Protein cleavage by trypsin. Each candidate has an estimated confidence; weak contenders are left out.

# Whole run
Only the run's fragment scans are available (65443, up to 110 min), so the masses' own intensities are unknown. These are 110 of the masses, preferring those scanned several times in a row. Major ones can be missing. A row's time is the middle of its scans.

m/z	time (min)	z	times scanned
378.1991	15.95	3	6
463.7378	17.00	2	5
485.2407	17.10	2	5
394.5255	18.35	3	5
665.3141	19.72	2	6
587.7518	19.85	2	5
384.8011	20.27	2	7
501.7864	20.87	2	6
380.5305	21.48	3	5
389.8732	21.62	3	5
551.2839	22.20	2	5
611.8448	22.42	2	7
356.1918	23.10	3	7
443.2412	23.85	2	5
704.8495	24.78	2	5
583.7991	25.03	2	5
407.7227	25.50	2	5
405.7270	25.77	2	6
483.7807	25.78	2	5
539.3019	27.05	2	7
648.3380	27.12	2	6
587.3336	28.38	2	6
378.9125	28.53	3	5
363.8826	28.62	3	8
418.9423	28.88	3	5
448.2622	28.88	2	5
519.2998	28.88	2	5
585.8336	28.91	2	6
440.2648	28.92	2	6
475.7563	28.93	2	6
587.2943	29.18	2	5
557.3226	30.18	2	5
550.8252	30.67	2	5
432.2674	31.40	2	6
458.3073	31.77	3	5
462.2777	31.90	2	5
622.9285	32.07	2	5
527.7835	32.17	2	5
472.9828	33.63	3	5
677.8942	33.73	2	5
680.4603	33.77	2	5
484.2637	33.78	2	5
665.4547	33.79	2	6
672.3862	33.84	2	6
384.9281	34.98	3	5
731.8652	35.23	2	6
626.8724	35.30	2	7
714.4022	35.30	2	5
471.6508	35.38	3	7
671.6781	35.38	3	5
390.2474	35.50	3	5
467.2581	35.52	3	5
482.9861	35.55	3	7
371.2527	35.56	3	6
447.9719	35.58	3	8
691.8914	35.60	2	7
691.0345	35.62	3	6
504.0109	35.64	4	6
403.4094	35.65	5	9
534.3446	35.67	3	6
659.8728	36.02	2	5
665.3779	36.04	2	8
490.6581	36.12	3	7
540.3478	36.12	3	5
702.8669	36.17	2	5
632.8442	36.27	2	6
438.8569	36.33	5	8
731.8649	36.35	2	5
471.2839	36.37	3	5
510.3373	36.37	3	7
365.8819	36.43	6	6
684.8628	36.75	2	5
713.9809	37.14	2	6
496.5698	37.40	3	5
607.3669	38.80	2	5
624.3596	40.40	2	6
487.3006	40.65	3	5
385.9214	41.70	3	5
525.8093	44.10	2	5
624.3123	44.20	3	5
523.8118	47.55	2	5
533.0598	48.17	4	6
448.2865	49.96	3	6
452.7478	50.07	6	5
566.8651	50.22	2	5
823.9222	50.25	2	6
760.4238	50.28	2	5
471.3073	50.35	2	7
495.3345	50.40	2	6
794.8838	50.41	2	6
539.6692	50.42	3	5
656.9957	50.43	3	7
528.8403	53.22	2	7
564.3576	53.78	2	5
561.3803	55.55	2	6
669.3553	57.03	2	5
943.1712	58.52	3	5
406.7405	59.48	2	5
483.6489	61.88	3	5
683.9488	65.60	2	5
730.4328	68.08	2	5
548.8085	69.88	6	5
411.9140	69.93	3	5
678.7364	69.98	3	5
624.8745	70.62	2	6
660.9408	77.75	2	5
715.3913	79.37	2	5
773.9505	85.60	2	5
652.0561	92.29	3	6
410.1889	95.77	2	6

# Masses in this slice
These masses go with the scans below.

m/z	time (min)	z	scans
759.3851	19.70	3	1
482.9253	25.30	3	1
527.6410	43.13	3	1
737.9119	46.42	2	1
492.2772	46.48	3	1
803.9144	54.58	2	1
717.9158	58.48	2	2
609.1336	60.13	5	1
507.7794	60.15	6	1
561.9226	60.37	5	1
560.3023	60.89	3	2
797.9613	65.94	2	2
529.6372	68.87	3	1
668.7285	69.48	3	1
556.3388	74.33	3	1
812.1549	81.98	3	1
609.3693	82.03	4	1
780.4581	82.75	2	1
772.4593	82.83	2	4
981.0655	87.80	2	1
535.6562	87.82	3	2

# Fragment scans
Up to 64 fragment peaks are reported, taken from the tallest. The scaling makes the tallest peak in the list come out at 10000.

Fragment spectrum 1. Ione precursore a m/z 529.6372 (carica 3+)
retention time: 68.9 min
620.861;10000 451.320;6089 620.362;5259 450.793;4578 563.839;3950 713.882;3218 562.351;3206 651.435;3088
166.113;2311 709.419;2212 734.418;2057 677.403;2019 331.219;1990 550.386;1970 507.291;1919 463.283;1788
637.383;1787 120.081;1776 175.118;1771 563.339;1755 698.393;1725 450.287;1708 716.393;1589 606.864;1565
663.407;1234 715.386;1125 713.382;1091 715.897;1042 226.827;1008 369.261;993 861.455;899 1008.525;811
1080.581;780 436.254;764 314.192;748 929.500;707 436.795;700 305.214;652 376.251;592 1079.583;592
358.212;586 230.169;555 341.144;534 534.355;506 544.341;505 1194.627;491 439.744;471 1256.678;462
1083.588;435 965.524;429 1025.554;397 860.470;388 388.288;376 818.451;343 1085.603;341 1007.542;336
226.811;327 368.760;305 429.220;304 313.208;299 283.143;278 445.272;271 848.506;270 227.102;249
Peaks accounted for: y1 +R (175.118), y2 +R (331.219), y2++ (166.113), y6++ (358.212), y7++ +Y (439.744), y8 +F (1025.554), b1 +(tmtpro)-A (376.251), b2 +S (463.283), b3 +V (562.351), b4 +F (709.419), b6 +YG (929.500), b9 +IVD (1256.678), y2-H2O (313.208), y2-NH3 (314.192), y3-NH3 (429.220), y6-NH3 (698.393), y7-H2O (860.470), y7-NH3 (861.455), y8-H2O (1007.542), y8-NH3 (1008.525), y10-NH3 (1194.627), b2-H2O (445.272), b3-H2O (544.341), a3 (534.355), immonium F (120.081), whole tag (305.214)
Top hit: (tmtpro)-ASVFYGIVDRR - firm, 99%

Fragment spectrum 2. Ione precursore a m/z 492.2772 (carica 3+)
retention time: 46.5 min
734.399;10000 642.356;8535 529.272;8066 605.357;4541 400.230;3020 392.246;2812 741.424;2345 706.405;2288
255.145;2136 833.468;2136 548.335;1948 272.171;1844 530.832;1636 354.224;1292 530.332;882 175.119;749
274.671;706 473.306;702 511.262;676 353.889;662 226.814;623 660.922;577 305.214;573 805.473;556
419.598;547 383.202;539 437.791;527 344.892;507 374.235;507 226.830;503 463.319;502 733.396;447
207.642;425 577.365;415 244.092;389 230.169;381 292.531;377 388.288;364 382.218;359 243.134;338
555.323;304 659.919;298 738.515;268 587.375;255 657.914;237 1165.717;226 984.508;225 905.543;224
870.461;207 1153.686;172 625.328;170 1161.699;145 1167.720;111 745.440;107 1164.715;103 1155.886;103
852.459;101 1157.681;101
Peaks accounted for: y1 +R (175.119), y2 +P (272.171), y3 +Q (400.230), y4 +E (529.272), y5 +I (642.356), y6 +V (741.424), y7 +E (870.461), y9 +GG (984.508), b1 +(tmtpro)-S (392.246), b3 +VG (548.335), b4 +G (605.357), b5 +E (734.399), b6 +V (833.468), y2-NH3 (255.145), y3-H2O (382.218), y3-NH3 (383.202), y4-H2O (511.262), y5-NH3 (625.328), y7-H2O (852.459), b2-H2O (473.306), a2 (463.319), a4 (577.365), a5 (706.405), a6 (805.473), internal-IE (243.134), internal-GGE (244.092), whole tag (305.214)
Top hit: (tmtpro)-SVGGEVIEQPR - firm, 99%

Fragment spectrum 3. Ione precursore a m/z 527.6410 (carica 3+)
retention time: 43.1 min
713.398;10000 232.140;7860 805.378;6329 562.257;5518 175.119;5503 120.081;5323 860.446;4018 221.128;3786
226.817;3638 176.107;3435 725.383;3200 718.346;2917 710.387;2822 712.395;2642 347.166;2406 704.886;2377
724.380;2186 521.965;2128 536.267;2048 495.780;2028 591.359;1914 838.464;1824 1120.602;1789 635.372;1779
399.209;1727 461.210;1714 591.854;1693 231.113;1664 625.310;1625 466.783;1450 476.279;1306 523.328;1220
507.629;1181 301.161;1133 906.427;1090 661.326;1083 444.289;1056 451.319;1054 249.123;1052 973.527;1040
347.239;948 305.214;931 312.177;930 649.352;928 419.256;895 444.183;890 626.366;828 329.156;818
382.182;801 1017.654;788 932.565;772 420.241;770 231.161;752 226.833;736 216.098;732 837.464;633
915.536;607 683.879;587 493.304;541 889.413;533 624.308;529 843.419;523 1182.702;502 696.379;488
Peaks accounted for: y1 +R (175.119), y2 +H (312.177), y3 +S (399.209), y4 +H (536.267), y5 +L (649.352), y7 +PN (860.446), y8 +L (973.527), y9 +F (1120.602), b1++ +(tmtpro)-R (231.161), b5 (932.565), b5++ (466.783), b6++ +L (523.328), b7 +H (1182.702), b7++ (591.854), b8++ +S (635.372), y3-NH3 (382.182), y7-NH3 (843.419), b2-NH3 (591.359), b5-NH3 (915.536), b8-H2O++ (626.366), precursor-NH3+++ (521.965), immonium F (120.081), whole tag (305.214)
Top hit: (tmtpro)-RFLPNLHSHR - firm, 99%

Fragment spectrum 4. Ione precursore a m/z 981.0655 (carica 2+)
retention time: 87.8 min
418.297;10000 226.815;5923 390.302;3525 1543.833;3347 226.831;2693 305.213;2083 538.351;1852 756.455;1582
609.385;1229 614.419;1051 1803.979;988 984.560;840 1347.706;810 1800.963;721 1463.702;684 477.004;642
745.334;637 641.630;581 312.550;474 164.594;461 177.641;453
Peaks accounted for: y2 +SK(tmtpro) (538.351), y3 +A (609.385), y4 +F (756.455), y6 +EV (984.560), y9 +TFD (1347.706), y11 +PV (1543.833), b1 +(tmtpro)-I (418.297), b3 +PV (614.419), a1 (390.302), whole tag (305.213)
Top hit: (tmtpro)-IPVTFDEVFASK(tmtpro) - firm, 99%

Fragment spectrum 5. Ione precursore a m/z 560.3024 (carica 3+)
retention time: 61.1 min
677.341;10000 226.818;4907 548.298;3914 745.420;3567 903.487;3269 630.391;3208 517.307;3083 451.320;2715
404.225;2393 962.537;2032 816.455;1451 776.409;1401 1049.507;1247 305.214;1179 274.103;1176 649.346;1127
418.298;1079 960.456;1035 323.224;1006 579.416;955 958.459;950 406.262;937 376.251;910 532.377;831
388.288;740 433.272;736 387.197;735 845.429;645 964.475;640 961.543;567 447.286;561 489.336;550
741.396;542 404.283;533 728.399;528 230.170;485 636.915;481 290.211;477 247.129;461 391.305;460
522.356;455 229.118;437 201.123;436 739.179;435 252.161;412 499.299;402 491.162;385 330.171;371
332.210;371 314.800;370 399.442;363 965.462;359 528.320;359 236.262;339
Peaks accounted for: y3 +TQR (404.225), y4 +L (517.307), y5 +L (630.391), y6 +D (745.420), y7 +A (816.455), y8 +S (903.487), b1 +(tmtpro)-A (376.251), b2 +G (433.272), b3 +D (548.298), b4 +E (677.341), b5 +V (776.409), b8 +SAD (1049.507), y3-NH3 (387.197), y4-H2O (499.299), y6-NH3 (728.399), b6-H2O (845.429), a4 (649.346), internal-EV-CO (201.123), internal-EV (229.118), internal-SAD (274.103), whole tag (305.214)
Top hit: (tmtpro)-AGDEVSADLLTQR - firm, 99%

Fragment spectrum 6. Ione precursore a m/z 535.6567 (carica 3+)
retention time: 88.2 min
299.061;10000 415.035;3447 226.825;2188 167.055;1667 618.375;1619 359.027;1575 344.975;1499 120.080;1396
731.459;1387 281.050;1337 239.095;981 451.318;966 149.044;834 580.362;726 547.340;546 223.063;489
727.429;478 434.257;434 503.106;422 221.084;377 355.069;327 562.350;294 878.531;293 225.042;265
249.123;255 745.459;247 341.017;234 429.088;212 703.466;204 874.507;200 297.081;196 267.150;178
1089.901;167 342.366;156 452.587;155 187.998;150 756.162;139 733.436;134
Peaks accounted for: y1 +K(tmtpro) (451.318), y2 +E (580.362), y3 +F (727.429), y4 +F (874.507), b1 +(tmtpro)-E (434.257), b2 +L (547.340), b3 +A (618.375), b4 +L (731.459), b5 +F (878.531), y2-H2O (562.350), a4 (703.466), immonium F (120.080)
Top hit: (tmtpro)-ELALFFEK(tmtpro) - firm, 99%

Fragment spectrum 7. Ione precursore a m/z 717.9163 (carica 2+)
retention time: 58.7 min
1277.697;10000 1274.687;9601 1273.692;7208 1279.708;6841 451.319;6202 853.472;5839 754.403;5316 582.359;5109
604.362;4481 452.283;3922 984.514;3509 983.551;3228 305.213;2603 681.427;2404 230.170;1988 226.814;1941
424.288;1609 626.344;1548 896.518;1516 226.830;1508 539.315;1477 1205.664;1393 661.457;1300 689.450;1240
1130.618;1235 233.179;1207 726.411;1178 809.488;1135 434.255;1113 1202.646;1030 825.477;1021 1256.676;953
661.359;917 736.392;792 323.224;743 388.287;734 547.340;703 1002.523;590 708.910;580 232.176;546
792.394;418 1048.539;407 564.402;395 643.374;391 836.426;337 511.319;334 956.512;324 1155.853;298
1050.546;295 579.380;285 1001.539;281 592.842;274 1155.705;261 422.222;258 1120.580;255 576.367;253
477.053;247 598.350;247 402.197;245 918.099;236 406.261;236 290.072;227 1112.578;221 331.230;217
Peaks accounted for: y1 +K(tmtpro) (451.319), y2 +M (582.359), y3 +V (681.427), y4 +Q (809.488), y5 +S (896.518), y6 +S (983.551), b1 +(tmtpro)-F (452.283), b2 +S (539.315), b3 +S (626.344), b4 +Q (754.403), b5 +V (853.472), b6 +M (984.514), b4-H2O (736.392), a1 (424.288), a2 (511.319), a3 (598.350), a4 (726.411), a5 (825.477), a6 (956.512), precursor-H2O++ (708.910), internal-SSQV (402.197), whole tag (305.213)
Top hit: (tmtpro)-FSSQVMK(tmtpro) - firm, 99%

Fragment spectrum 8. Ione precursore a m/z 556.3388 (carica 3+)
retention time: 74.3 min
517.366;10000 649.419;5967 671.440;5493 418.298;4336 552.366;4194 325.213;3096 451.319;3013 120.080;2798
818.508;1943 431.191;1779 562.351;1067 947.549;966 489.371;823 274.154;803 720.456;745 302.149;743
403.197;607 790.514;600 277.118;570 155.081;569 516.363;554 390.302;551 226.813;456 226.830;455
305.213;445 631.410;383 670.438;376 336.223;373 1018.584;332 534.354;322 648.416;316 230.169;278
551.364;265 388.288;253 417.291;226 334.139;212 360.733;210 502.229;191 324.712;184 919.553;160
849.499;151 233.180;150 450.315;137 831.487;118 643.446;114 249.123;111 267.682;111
Peaks accounted for: y1 +K(tmtpro) (451.319), y2 +T (552.366), y3 +P (649.419), y3++ (325.213), y4 +A (720.456), y4++ (360.733), y5 +E (849.499), b1 +(tmtpro)-L (418.298), b2 +V (517.366), b4 +PG (671.440), b5 +F (818.508), b6 +E (947.549), b7 +A (1018.584), y2-H2O (534.354), y2-H2O++ (267.682), y3-H2O (631.410), y5-H2O (831.487), a1 (390.302), a2 (489.371), a4 (643.446), a5 (790.514), a6 (919.553), internal-PG (155.081), internal-FE-CO (249.123), internal-FE (277.118), internal-PGF (302.149), internal-GFE (334.139), internal-PGFE (431.191), internal-PGFEA (502.229), immonium F (120.080), whole tag (305.213)
Top hit: (tmtpro)-LVPGFEAPTK(tmtpro) - firm, 99%

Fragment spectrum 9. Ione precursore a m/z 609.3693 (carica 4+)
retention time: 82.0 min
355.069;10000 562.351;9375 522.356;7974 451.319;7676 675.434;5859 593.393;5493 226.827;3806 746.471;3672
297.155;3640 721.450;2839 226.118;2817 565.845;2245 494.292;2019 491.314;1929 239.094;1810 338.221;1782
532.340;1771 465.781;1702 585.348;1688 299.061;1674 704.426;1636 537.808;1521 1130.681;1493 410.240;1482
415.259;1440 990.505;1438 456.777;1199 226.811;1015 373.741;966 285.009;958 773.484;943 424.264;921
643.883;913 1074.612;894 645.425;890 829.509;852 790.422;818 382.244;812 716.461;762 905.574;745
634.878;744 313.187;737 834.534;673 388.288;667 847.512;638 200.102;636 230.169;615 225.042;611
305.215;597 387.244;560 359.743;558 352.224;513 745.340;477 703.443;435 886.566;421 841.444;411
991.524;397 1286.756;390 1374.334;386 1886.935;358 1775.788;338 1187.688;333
Peaks accounted for: y1 +K(tmtpro) (451.319), y2 +A (522.356), y3 +A (593.393), y4 +Q (721.450), y5 +L (834.534), y6 +A (905.574), y8 +PQ (1130.681), y8++ (565.845), b2 +(tmtpro)-SV (491.314), b3 +A (562.351), b4 +I (675.434), b5 +A (746.471), b6 +T (847.512), y4-H2O (703.443), y4-NH3 (704.426), b6-H2O (829.509), b9-H2O (1074.612), b10-H2O (1187.688), b11-H2O (1286.756), internal-QA (200.102), internal-PQ (226.118), internal-PQA (297.155), internal-QAL (313.187), internal-PQAL (410.240), whole tag (305.215)
Top hit: (tmtpro)-SVAIATTGSLVPQALQAAK(tmtpro) - firm, 99%

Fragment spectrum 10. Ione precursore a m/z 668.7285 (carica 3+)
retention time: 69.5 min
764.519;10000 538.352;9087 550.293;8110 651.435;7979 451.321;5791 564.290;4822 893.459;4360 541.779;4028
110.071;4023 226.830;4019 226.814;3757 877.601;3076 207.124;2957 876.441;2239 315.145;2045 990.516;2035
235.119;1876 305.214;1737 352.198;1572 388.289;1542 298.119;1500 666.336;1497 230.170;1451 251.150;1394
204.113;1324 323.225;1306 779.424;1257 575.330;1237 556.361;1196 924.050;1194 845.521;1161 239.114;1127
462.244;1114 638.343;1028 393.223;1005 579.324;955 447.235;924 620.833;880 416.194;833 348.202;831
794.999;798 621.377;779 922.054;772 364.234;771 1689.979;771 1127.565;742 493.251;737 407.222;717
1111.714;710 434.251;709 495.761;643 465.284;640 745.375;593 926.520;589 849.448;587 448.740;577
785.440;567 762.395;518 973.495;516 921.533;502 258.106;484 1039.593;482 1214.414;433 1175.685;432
Peaks accounted for: y1 +K(tmtpro) (451.321), y2 +S (538.352), y3 +L (651.435), y4 +I (764.519), y5 +I (877.601), y7 +PH (1111.714), y7++ (556.361), y11++ (794.999), y12++ +T (845.521), b2 +WQ (315.145), b3 +T (416.194), b5 +HL (666.336), b6 +I (779.424), b7 +N (893.459), b7++ (447.235), b8 +P (990.516), b8++ (495.761), b9 +H (1127.565), b9++ (564.290), b10++ +I (620.833), b2-NH3 (298.119), b6-NH3 (762.395), b7-NH3 (876.441), b8-NH3 (973.495), a5 (638.343), internal-PH-CO (207.124), internal-PH (235.119), internal-TH (239.114), internal-HL (251.150), internal-PHI (348.202), internal-THL (352.198), internal-HLI (364.234), internal-INPH (462.244), internal-THLI (465.284), immonium H (110.071), whole tag (305.214)
Top hit: WQTHLINPHIILSK(tmtpro) - firm, 99%

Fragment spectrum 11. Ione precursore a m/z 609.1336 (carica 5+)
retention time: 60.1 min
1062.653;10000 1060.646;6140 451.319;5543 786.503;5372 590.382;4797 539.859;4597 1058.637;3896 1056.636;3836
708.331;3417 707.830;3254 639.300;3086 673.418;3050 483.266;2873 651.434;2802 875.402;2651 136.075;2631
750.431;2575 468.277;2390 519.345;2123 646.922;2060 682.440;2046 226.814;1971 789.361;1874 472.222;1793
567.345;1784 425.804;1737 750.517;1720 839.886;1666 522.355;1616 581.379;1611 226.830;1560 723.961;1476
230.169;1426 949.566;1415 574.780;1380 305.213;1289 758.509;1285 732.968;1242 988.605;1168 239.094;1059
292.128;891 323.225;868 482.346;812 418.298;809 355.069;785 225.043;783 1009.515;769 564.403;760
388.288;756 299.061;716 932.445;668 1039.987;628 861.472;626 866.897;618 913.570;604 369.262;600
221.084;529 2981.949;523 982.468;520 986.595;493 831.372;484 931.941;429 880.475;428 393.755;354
Peaks accounted for: y5 (483.266), y10++ (574.780), y11++ +E (639.300), y12++ +H (707.830), y12+++ (472.222), y13++ +Y (789.361), y14++ +T (839.886), y15++ +A (875.402), y16++ +L (931.941), y17++ +T (982.468), y18++ +D (1039.987), b1++ +(tmtpro)-K(tmtpro) (369.262), b2++ +I (425.804), b3++ +L (482.346), b4++ +D (539.859), b5++ +T (590.382), b6++ +L (646.922), b7++ +A (682.440), b8++ +T (732.968), y14-NH3++ (831.372), y15-NH3++ (866.897), b5-H2O++ (581.379), b8-H2O++ (723.961), immonium Y (136.075), whole tag (305.213), y12++ iso1 (708.331), y16++ iso1 (932.445)
Top hit: (tmtpro)-K(tmtpro)ILDTLATYHEQHRDEPGPGR - firm, 99%

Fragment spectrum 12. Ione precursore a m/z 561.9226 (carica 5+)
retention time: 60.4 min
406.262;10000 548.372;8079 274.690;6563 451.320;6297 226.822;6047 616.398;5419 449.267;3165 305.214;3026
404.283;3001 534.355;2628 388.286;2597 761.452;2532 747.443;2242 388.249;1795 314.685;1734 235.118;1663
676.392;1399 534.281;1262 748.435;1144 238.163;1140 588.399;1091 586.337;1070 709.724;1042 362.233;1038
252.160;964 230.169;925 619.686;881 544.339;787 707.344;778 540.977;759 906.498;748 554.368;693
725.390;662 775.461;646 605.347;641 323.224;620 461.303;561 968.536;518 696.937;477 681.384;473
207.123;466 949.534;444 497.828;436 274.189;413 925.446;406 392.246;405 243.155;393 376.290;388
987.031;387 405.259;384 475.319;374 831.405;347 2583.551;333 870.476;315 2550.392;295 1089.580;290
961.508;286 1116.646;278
Peaks accounted for: y1 +K(tmtpro) (451.320), y2 +P (548.372), y2++ (274.690), y5 +WTN (949.534), b1 +(tmtpro)-T (406.262), b3 +PI (616.398), b4 +M (747.443), b8++ (761.452), b11+++ +PHT (619.686), a2 (475.319), a3 (588.399), internal-PH-CO (207.123), internal-PH (235.118), internal-NEK(tmtpro) (676.392), internal-VNEK(tmtpro) (775.461), whole tag (305.214)
Top hit: (tmtpro)-TPIMVNEK(tmtpro)PHTWTNPK(tmtpro) - firm, 99%

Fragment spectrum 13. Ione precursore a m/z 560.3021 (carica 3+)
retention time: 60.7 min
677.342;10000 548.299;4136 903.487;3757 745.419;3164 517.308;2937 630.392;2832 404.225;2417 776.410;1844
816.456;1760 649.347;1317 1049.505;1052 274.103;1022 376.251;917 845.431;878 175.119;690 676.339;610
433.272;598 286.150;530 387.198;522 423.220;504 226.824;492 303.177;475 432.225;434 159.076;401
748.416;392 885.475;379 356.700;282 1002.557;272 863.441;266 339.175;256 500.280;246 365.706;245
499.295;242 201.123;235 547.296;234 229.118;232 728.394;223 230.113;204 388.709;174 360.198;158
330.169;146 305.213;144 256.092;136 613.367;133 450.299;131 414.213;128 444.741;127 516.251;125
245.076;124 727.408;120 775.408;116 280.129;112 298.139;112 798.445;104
Same precursor as scan 5 and at about the same time. Shared peaks include scan 5's b5, b8, y3, y4, y5, y6, y7 and y8.
Peaks accounted for: y1 +R (175.119), y2 +Q (303.177), y3 +T (404.225), y4 +L (517.308), y5 +L (630.392), y6 +D (745.419), y7 +A (816.456), y8 +S (903.487), y9 +V (1002.557), b1 +(tmtpro)-A (376.251), b2 +G (433.272), b3 +D (548.299), b4 +E (677.342), b5 +V (776.410), b6 +S (863.441), b8 +AD (1049.505), y2-NH3 (286.150), y3-NH3 (387.198), y4-H2O (499.295), y4-NH3 (500.280), y5-NH3 (613.367), y6-H2O (727.408), y6-NH3 (728.394), y7-H2O (798.445), y8-H2O (885.475), b6-H2O (845.431), a4 (649.347), a5 (748.416), internal-SA (159.076), internal-EV-CO (201.123), internal-EV (229.118), internal-TQ (230.113), internal-DE (245.076), internal-SAD-H2O (256.092), internal-SAD (274.103), whole tag (305.213)
Top hit: (tmtpro)-AGDEVSADLLTQR - firm, 99%

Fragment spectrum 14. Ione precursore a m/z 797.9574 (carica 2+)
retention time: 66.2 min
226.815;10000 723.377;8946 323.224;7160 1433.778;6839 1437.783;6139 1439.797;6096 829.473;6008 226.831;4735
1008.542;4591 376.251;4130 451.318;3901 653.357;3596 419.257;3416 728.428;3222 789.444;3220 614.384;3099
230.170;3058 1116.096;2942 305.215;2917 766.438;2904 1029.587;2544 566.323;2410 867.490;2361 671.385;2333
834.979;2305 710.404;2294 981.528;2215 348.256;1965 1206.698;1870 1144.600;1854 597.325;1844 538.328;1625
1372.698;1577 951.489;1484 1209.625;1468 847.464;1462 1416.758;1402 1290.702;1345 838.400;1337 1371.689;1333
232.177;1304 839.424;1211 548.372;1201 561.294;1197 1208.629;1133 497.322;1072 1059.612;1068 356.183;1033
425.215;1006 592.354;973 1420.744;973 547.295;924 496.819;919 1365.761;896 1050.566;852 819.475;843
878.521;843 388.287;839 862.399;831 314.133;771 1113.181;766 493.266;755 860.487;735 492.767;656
Peaks accounted for: y1 +K(tmtpro) (451.318), y2 +Y (614.384), y3 +N (728.428), y4 +T (829.473), y6 +SI (1029.587), b1 +(tmtpro)-N (419.257), b2 +F (566.323), b3 +S (653.357), b4 +I (766.438), b5 +T (867.490), b6 +N (981.528), b7 +Y (1144.600), a2 (538.328), precursor-NH3++ (789.444), whole tag (305.215)
Top hit: (tmtpro)-NFSITNYK(tmtpro) - firm, 99%

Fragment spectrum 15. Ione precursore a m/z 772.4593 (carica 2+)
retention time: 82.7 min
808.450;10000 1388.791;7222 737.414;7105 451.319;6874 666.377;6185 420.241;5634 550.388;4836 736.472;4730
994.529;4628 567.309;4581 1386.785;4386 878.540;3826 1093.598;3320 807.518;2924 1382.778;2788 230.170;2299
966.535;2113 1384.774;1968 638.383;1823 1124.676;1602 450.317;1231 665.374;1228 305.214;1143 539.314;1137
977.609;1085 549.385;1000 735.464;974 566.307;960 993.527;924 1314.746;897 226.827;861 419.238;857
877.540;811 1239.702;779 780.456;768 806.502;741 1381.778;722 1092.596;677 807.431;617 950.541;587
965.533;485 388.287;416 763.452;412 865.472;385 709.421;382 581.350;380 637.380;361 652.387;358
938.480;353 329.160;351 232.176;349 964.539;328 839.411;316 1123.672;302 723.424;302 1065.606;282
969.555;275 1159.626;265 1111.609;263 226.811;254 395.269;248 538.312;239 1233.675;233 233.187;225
Peaks accounted for: y1 +K(tmtpro) (451.319), y2 +V (550.388), y3 +W (736.472), y5 +AA (878.540), y6 +V (977.609), y7 +F (1124.676), b1 +(tmtpro)-D (420.241), b2 +F (567.309), b3 +V (666.377), b4 +A (737.414), b5 +A (808.450), b6 +W (994.529), b7 +V (1093.598), a2 (539.314), a3 (638.383), a4 (709.421), a5 (780.456), a6 (966.535), a7 (1065.606), precursor-H2O++ (763.452), internal-AAW (329.160), whole tag (305.214)
Top hit: (tmtpro)-DFVAAWVK(tmtpro) - firm, 99%

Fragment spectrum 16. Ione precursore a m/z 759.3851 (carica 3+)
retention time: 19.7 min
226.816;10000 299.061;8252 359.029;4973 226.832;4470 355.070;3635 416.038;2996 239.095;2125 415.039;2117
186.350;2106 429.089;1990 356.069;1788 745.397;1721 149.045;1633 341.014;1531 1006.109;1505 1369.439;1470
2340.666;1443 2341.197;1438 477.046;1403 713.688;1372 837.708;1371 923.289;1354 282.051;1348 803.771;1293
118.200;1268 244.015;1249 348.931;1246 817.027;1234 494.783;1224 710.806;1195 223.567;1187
Peaks accounted for: no ion series assigned
Top hit: no reliable match

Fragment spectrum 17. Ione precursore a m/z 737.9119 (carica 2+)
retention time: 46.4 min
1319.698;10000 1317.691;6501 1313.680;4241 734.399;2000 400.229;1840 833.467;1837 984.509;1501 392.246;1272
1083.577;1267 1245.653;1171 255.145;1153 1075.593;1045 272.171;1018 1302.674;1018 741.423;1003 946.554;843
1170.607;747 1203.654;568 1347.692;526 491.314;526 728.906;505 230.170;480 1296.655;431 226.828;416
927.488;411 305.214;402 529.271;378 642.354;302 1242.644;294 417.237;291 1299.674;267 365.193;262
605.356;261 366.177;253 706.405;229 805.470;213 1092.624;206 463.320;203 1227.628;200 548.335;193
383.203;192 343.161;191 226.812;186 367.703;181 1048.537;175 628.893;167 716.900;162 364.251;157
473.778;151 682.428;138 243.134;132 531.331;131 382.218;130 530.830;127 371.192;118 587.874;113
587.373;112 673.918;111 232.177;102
Same neutral mass as scan 2, in a different charge state and at about the same time. Recurring here: scan 2's b5, b6, y2, y3, y4, y5, y6 and y9.
Peaks accounted for: y2 +PR (272.171), y3 +Q (400.229), y4 +E (529.271), y5 +I (642.354), y6 +V (741.423), y8 +GE (927.488), y9 +G (984.509), y10 +V (1083.577), b1 +(tmtpro)-S (392.246), b2 +V (491.314), b3 +G (548.335), b4 +G (605.356), b5 +E (734.399), b6 +V (833.467), b7 +I (946.554), b8 +E (1075.593), b9 +Q (1203.654), y2-NH3 (255.145), y3-H2O (382.218), y3-NH3 (383.203), a1 (364.251), a2 (463.320), a5 (706.405), a6 (805.470), precursor-H2O++ (728.906), internal-VGGE (343.161), internal-IEQ (371.192), whole tag (305.214)
Top hit: (tmtpro)-SVGGEVIEQPR - firm, 99%

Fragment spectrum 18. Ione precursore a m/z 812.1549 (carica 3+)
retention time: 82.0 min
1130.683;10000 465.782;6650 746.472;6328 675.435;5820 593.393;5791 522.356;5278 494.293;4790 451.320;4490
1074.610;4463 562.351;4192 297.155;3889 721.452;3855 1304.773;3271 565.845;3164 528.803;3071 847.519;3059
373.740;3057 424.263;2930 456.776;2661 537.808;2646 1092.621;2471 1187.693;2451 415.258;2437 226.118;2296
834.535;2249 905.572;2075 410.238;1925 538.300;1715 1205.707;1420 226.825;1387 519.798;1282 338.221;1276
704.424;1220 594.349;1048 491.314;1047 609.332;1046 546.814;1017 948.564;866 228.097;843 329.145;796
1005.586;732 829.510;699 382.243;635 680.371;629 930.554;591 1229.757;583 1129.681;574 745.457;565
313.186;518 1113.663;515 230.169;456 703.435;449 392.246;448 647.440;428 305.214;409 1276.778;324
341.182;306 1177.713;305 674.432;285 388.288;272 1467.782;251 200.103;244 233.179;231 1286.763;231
Same neutral mass as scan 9, at another charge and at about the same time. Shared peaks include that scan's y1, y2, y3, y4, y5, y6, y8 and y8++.
Peaks accounted for: y1 +K(tmtpro) (451.320), y2 +A (522.356), y3 +A (593.393), y4 +Q (721.452), y5 +L (834.535), y6 +A (905.572), y8 +PQ (1130.683), y8++ (565.845), y9 +V (1229.757), b1 +(tmtpro)-S (392.246), b2 +V (491.314), b3 +A (562.351), b4 +I (675.435), b5 +A (746.472), b6 +T (847.519), b7 +T (948.564), b8 +G (1005.586), b9 +S (1092.621), b10 +L (1205.707), b11 +V (1304.773), y4-NH3 (704.424), y8-NH3 (1113.663), b6-H2O (829.510), b7-H2O (930.554), b9-H2O (1074.610), b10-H2O (1187.693), b11-H2O (1286.763), a4 (647.440), a10 (1177.713), a11 (1276.778), internal-QA (200.103), internal-PQ (226.118), internal-PQA (297.155), internal-QAL (313.186), internal-PQAL (410.238), internal-PQALQ (538.300), internal-PQALQA (609.332), whole tag (305.214)
Top hit: (tmtpro)-SVAIATTGSLVPQALQAAK(tmtpro) - firm, 99%

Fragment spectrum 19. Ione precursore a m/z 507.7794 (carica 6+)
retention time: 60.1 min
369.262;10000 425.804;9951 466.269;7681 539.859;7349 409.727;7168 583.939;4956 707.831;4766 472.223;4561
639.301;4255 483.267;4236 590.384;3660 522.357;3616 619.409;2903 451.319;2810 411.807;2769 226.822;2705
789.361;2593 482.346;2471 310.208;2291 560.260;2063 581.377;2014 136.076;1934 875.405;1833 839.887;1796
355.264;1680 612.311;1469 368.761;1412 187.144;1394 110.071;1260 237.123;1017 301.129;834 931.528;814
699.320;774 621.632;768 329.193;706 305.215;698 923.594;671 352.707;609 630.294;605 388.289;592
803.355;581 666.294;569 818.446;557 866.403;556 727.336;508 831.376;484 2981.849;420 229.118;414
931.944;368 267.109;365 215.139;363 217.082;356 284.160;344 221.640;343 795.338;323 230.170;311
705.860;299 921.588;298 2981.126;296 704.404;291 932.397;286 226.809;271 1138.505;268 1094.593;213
The same neutral mass as scan 11, at another charge and at about the same time. Recurring here: that scan's y5, y11++, y12++, y12+++, y13++, y14++, y15++ and y16++.
Peaks accounted for: y3 +PGR (329.193), y5 +PG (483.267), y6 +E (612.311), y7 +D (727.336), y11++ (639.301), y12++ +H (707.831), y12+++ (472.223), y13++ +Y (789.361), y14++ +T (839.887), y14+++ (560.260), y15++ +A (875.405), y15+++ (583.939), y16++ +L (931.944), y16+++ (621.632), b1++ +(tmtpro)-K(tmtpro) (369.262), b2++ +I (425.804), b3++ +L (482.346), b4++ +D (539.859), b5++ +T (590.384), y8-NH3 (866.403), y11-H2O++ (630.294), y12-NH3++ (699.320), y14-NH3++ (831.376), b5-H2O++ (581.377), internal-TL-CO (187.144), internal-TL (215.139), internal-DT (217.082), internal-LD (229.118), internal-HE (267.109), internal-YH (301.129), immonium H (110.071), immonium Y (136.076), whole tag (305.215)
Top hit: (tmtpro)-K(tmtpro)ILDTLATYHEQHRDEPGPGR - firm, 99%

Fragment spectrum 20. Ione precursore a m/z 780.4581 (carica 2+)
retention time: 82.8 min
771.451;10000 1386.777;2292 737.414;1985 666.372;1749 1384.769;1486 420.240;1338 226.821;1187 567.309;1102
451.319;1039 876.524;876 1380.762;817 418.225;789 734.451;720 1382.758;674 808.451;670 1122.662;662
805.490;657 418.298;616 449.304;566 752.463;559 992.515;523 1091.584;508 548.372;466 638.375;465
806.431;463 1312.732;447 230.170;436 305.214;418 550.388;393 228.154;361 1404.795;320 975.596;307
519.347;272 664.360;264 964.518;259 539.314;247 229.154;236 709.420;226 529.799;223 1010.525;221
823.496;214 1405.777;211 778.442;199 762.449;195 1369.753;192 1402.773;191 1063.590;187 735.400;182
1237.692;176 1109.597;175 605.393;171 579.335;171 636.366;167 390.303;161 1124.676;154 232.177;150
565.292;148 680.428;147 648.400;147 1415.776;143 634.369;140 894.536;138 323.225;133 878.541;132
Against scan 15, this peptide measures about 16.00 Da heavier. Shared peaks include that scan's b1, b2, b3, b4, b5, y1 and y2. Moved by the same mass: scan 15's b6 to 1010.525, b7 to 1109.597, y3 to 752.463, y5 to 894.536.
Peaks accounted for: y1 +K(tmtpro) (451.319), y2 +V (550.388), y3 +W(ox) (752.463), y4 +A (823.496), y5 +A (894.536), b1 +(tmtpro)-D (420.240), b2 +F (567.309), b3 +V (666.372), b4 +A (737.414), b5 +A (808.451), b6 +W(ox) (1010.525), b7 +V (1109.597), y3-H2O (734.451), y4-H2O (805.490), b6-H2O (992.515), b7-H2O (1091.584), a2 (539.314), a4 (709.420), precursor-H2O++ (771.451), whole tag (305.214)
Top hit: (tmtpro)-DFVAAW(ox)VK(tmtpro) - good, 90%

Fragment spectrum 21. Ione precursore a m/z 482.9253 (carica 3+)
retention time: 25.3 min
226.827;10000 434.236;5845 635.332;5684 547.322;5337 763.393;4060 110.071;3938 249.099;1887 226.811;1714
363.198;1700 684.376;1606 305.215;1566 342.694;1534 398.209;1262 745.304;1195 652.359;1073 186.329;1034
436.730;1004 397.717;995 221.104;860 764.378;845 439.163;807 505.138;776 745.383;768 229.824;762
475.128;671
Peaks accounted for: y3 +TSR (363.198), y4 +A (434.236), y5 +L (547.322), y6 +H (684.376), y6++ (342.694), b3 +(tmtpro)-NTD (635.332), b4 +Q (763.393), y7-H2O++ (397.717), y7-NH3++ (398.209), b4-H2O (745.383), immonium H (110.071), whole tag (305.215)
Top hit: (tmtpro)-NTDQHLATSR - firm, 99%

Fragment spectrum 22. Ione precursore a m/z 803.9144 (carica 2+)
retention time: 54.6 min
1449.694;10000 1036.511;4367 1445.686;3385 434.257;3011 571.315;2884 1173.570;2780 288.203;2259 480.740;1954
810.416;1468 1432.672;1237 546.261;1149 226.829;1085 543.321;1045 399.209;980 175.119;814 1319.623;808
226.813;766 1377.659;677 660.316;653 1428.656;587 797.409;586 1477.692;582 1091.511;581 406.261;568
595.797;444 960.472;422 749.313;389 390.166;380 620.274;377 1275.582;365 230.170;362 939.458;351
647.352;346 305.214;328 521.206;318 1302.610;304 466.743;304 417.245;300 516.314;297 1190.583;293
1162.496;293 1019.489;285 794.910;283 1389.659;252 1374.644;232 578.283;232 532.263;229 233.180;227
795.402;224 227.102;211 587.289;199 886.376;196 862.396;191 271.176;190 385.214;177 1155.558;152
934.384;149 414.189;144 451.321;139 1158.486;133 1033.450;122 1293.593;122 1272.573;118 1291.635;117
Peaks accounted for: y1 +R (175.119), y2 +L (288.203), y3 +E (417.245), y4 +V (516.314), y5 +M (647.352), y6 +Y (810.416), y7 +E (939.458), y8 +P (1036.511), y9 +H (1173.570), y9++ (587.289), b1 +(tmtpro)-E (434.257), b2 +H (571.315), b4 +PE (797.409), b5 +Y (960.472), b5++ (480.740), b6 +M (1091.511), b6++ (546.261), b7 +V (1190.583), b7++ (595.797), b8 +E (1319.623), b8++ (660.316), y2-NH3 (271.176), y8-NH3 (1019.489), y9-H2O (1155.558), y9-H2O++ (578.283), a1 (406.261), a2 (543.321), a8 (1291.635), precursor-H2O++ (794.910), precursor-NH3++ (795.402), internal-PE (227.102), internal-PEY (390.166), internal-PEYM (521.206), internal-PEYMV (620.274), internal-PEYMVE (749.313), whole tag (305.214)
Top hit: (tmtpro)-EHPEYMVELR - firm, 99%

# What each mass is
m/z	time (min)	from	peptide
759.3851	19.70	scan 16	not assigned
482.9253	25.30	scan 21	(tmtpro)-NTDQHLATSR
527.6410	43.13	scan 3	(tmtpro)-RFLPNLHSHR
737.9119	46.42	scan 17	(tmtpro)-SVGGEVIEQPR
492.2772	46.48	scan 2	(tmtpro)-SVGGEVIEQPR
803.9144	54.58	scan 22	(tmtpro)-EHPEYMVELR
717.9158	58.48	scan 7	(tmtpro)-FSSQVMK(tmtpro)
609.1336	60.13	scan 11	(tmtpro)-K(tmtpro)ILDTLATYHEQHRDEPGPGR
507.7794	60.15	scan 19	(tmtpro)-K(tmtpro)ILDTLATYHEQHRDEPGPGR
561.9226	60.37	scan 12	(tmtpro)-TPIMVNEK(tmtpro)PHTWTNPK(tmtpro)
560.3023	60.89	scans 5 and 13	(tmtpro)-AGDEVSADLLTQR
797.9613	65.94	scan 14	(tmtpro)-NFSITNYK(tmtpro)
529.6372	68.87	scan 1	(tmtpro)-ASVFYGIVDRR
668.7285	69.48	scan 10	WQTHLINPHIILSK(tmtpro)
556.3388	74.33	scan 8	(tmtpro)-LVPGFEAPTK(tmtpro)
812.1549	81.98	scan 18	(tmtpro)-SVAIATTGSLVPQALQAAK(tmtpro)
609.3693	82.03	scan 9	(tmtpro)-SVAIATTGSLVPQALQAAK(tmtpro)
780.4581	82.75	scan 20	(tmtpro)-DFVAAW(ox)VK(tmtpro)
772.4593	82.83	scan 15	(tmtpro)-DFVAAWVK(tmtpro)
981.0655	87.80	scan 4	(tmtpro)-IPVTFDEVFASK(tmtpro)
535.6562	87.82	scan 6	(tmtpro)-ELALFFEK(tmtpro)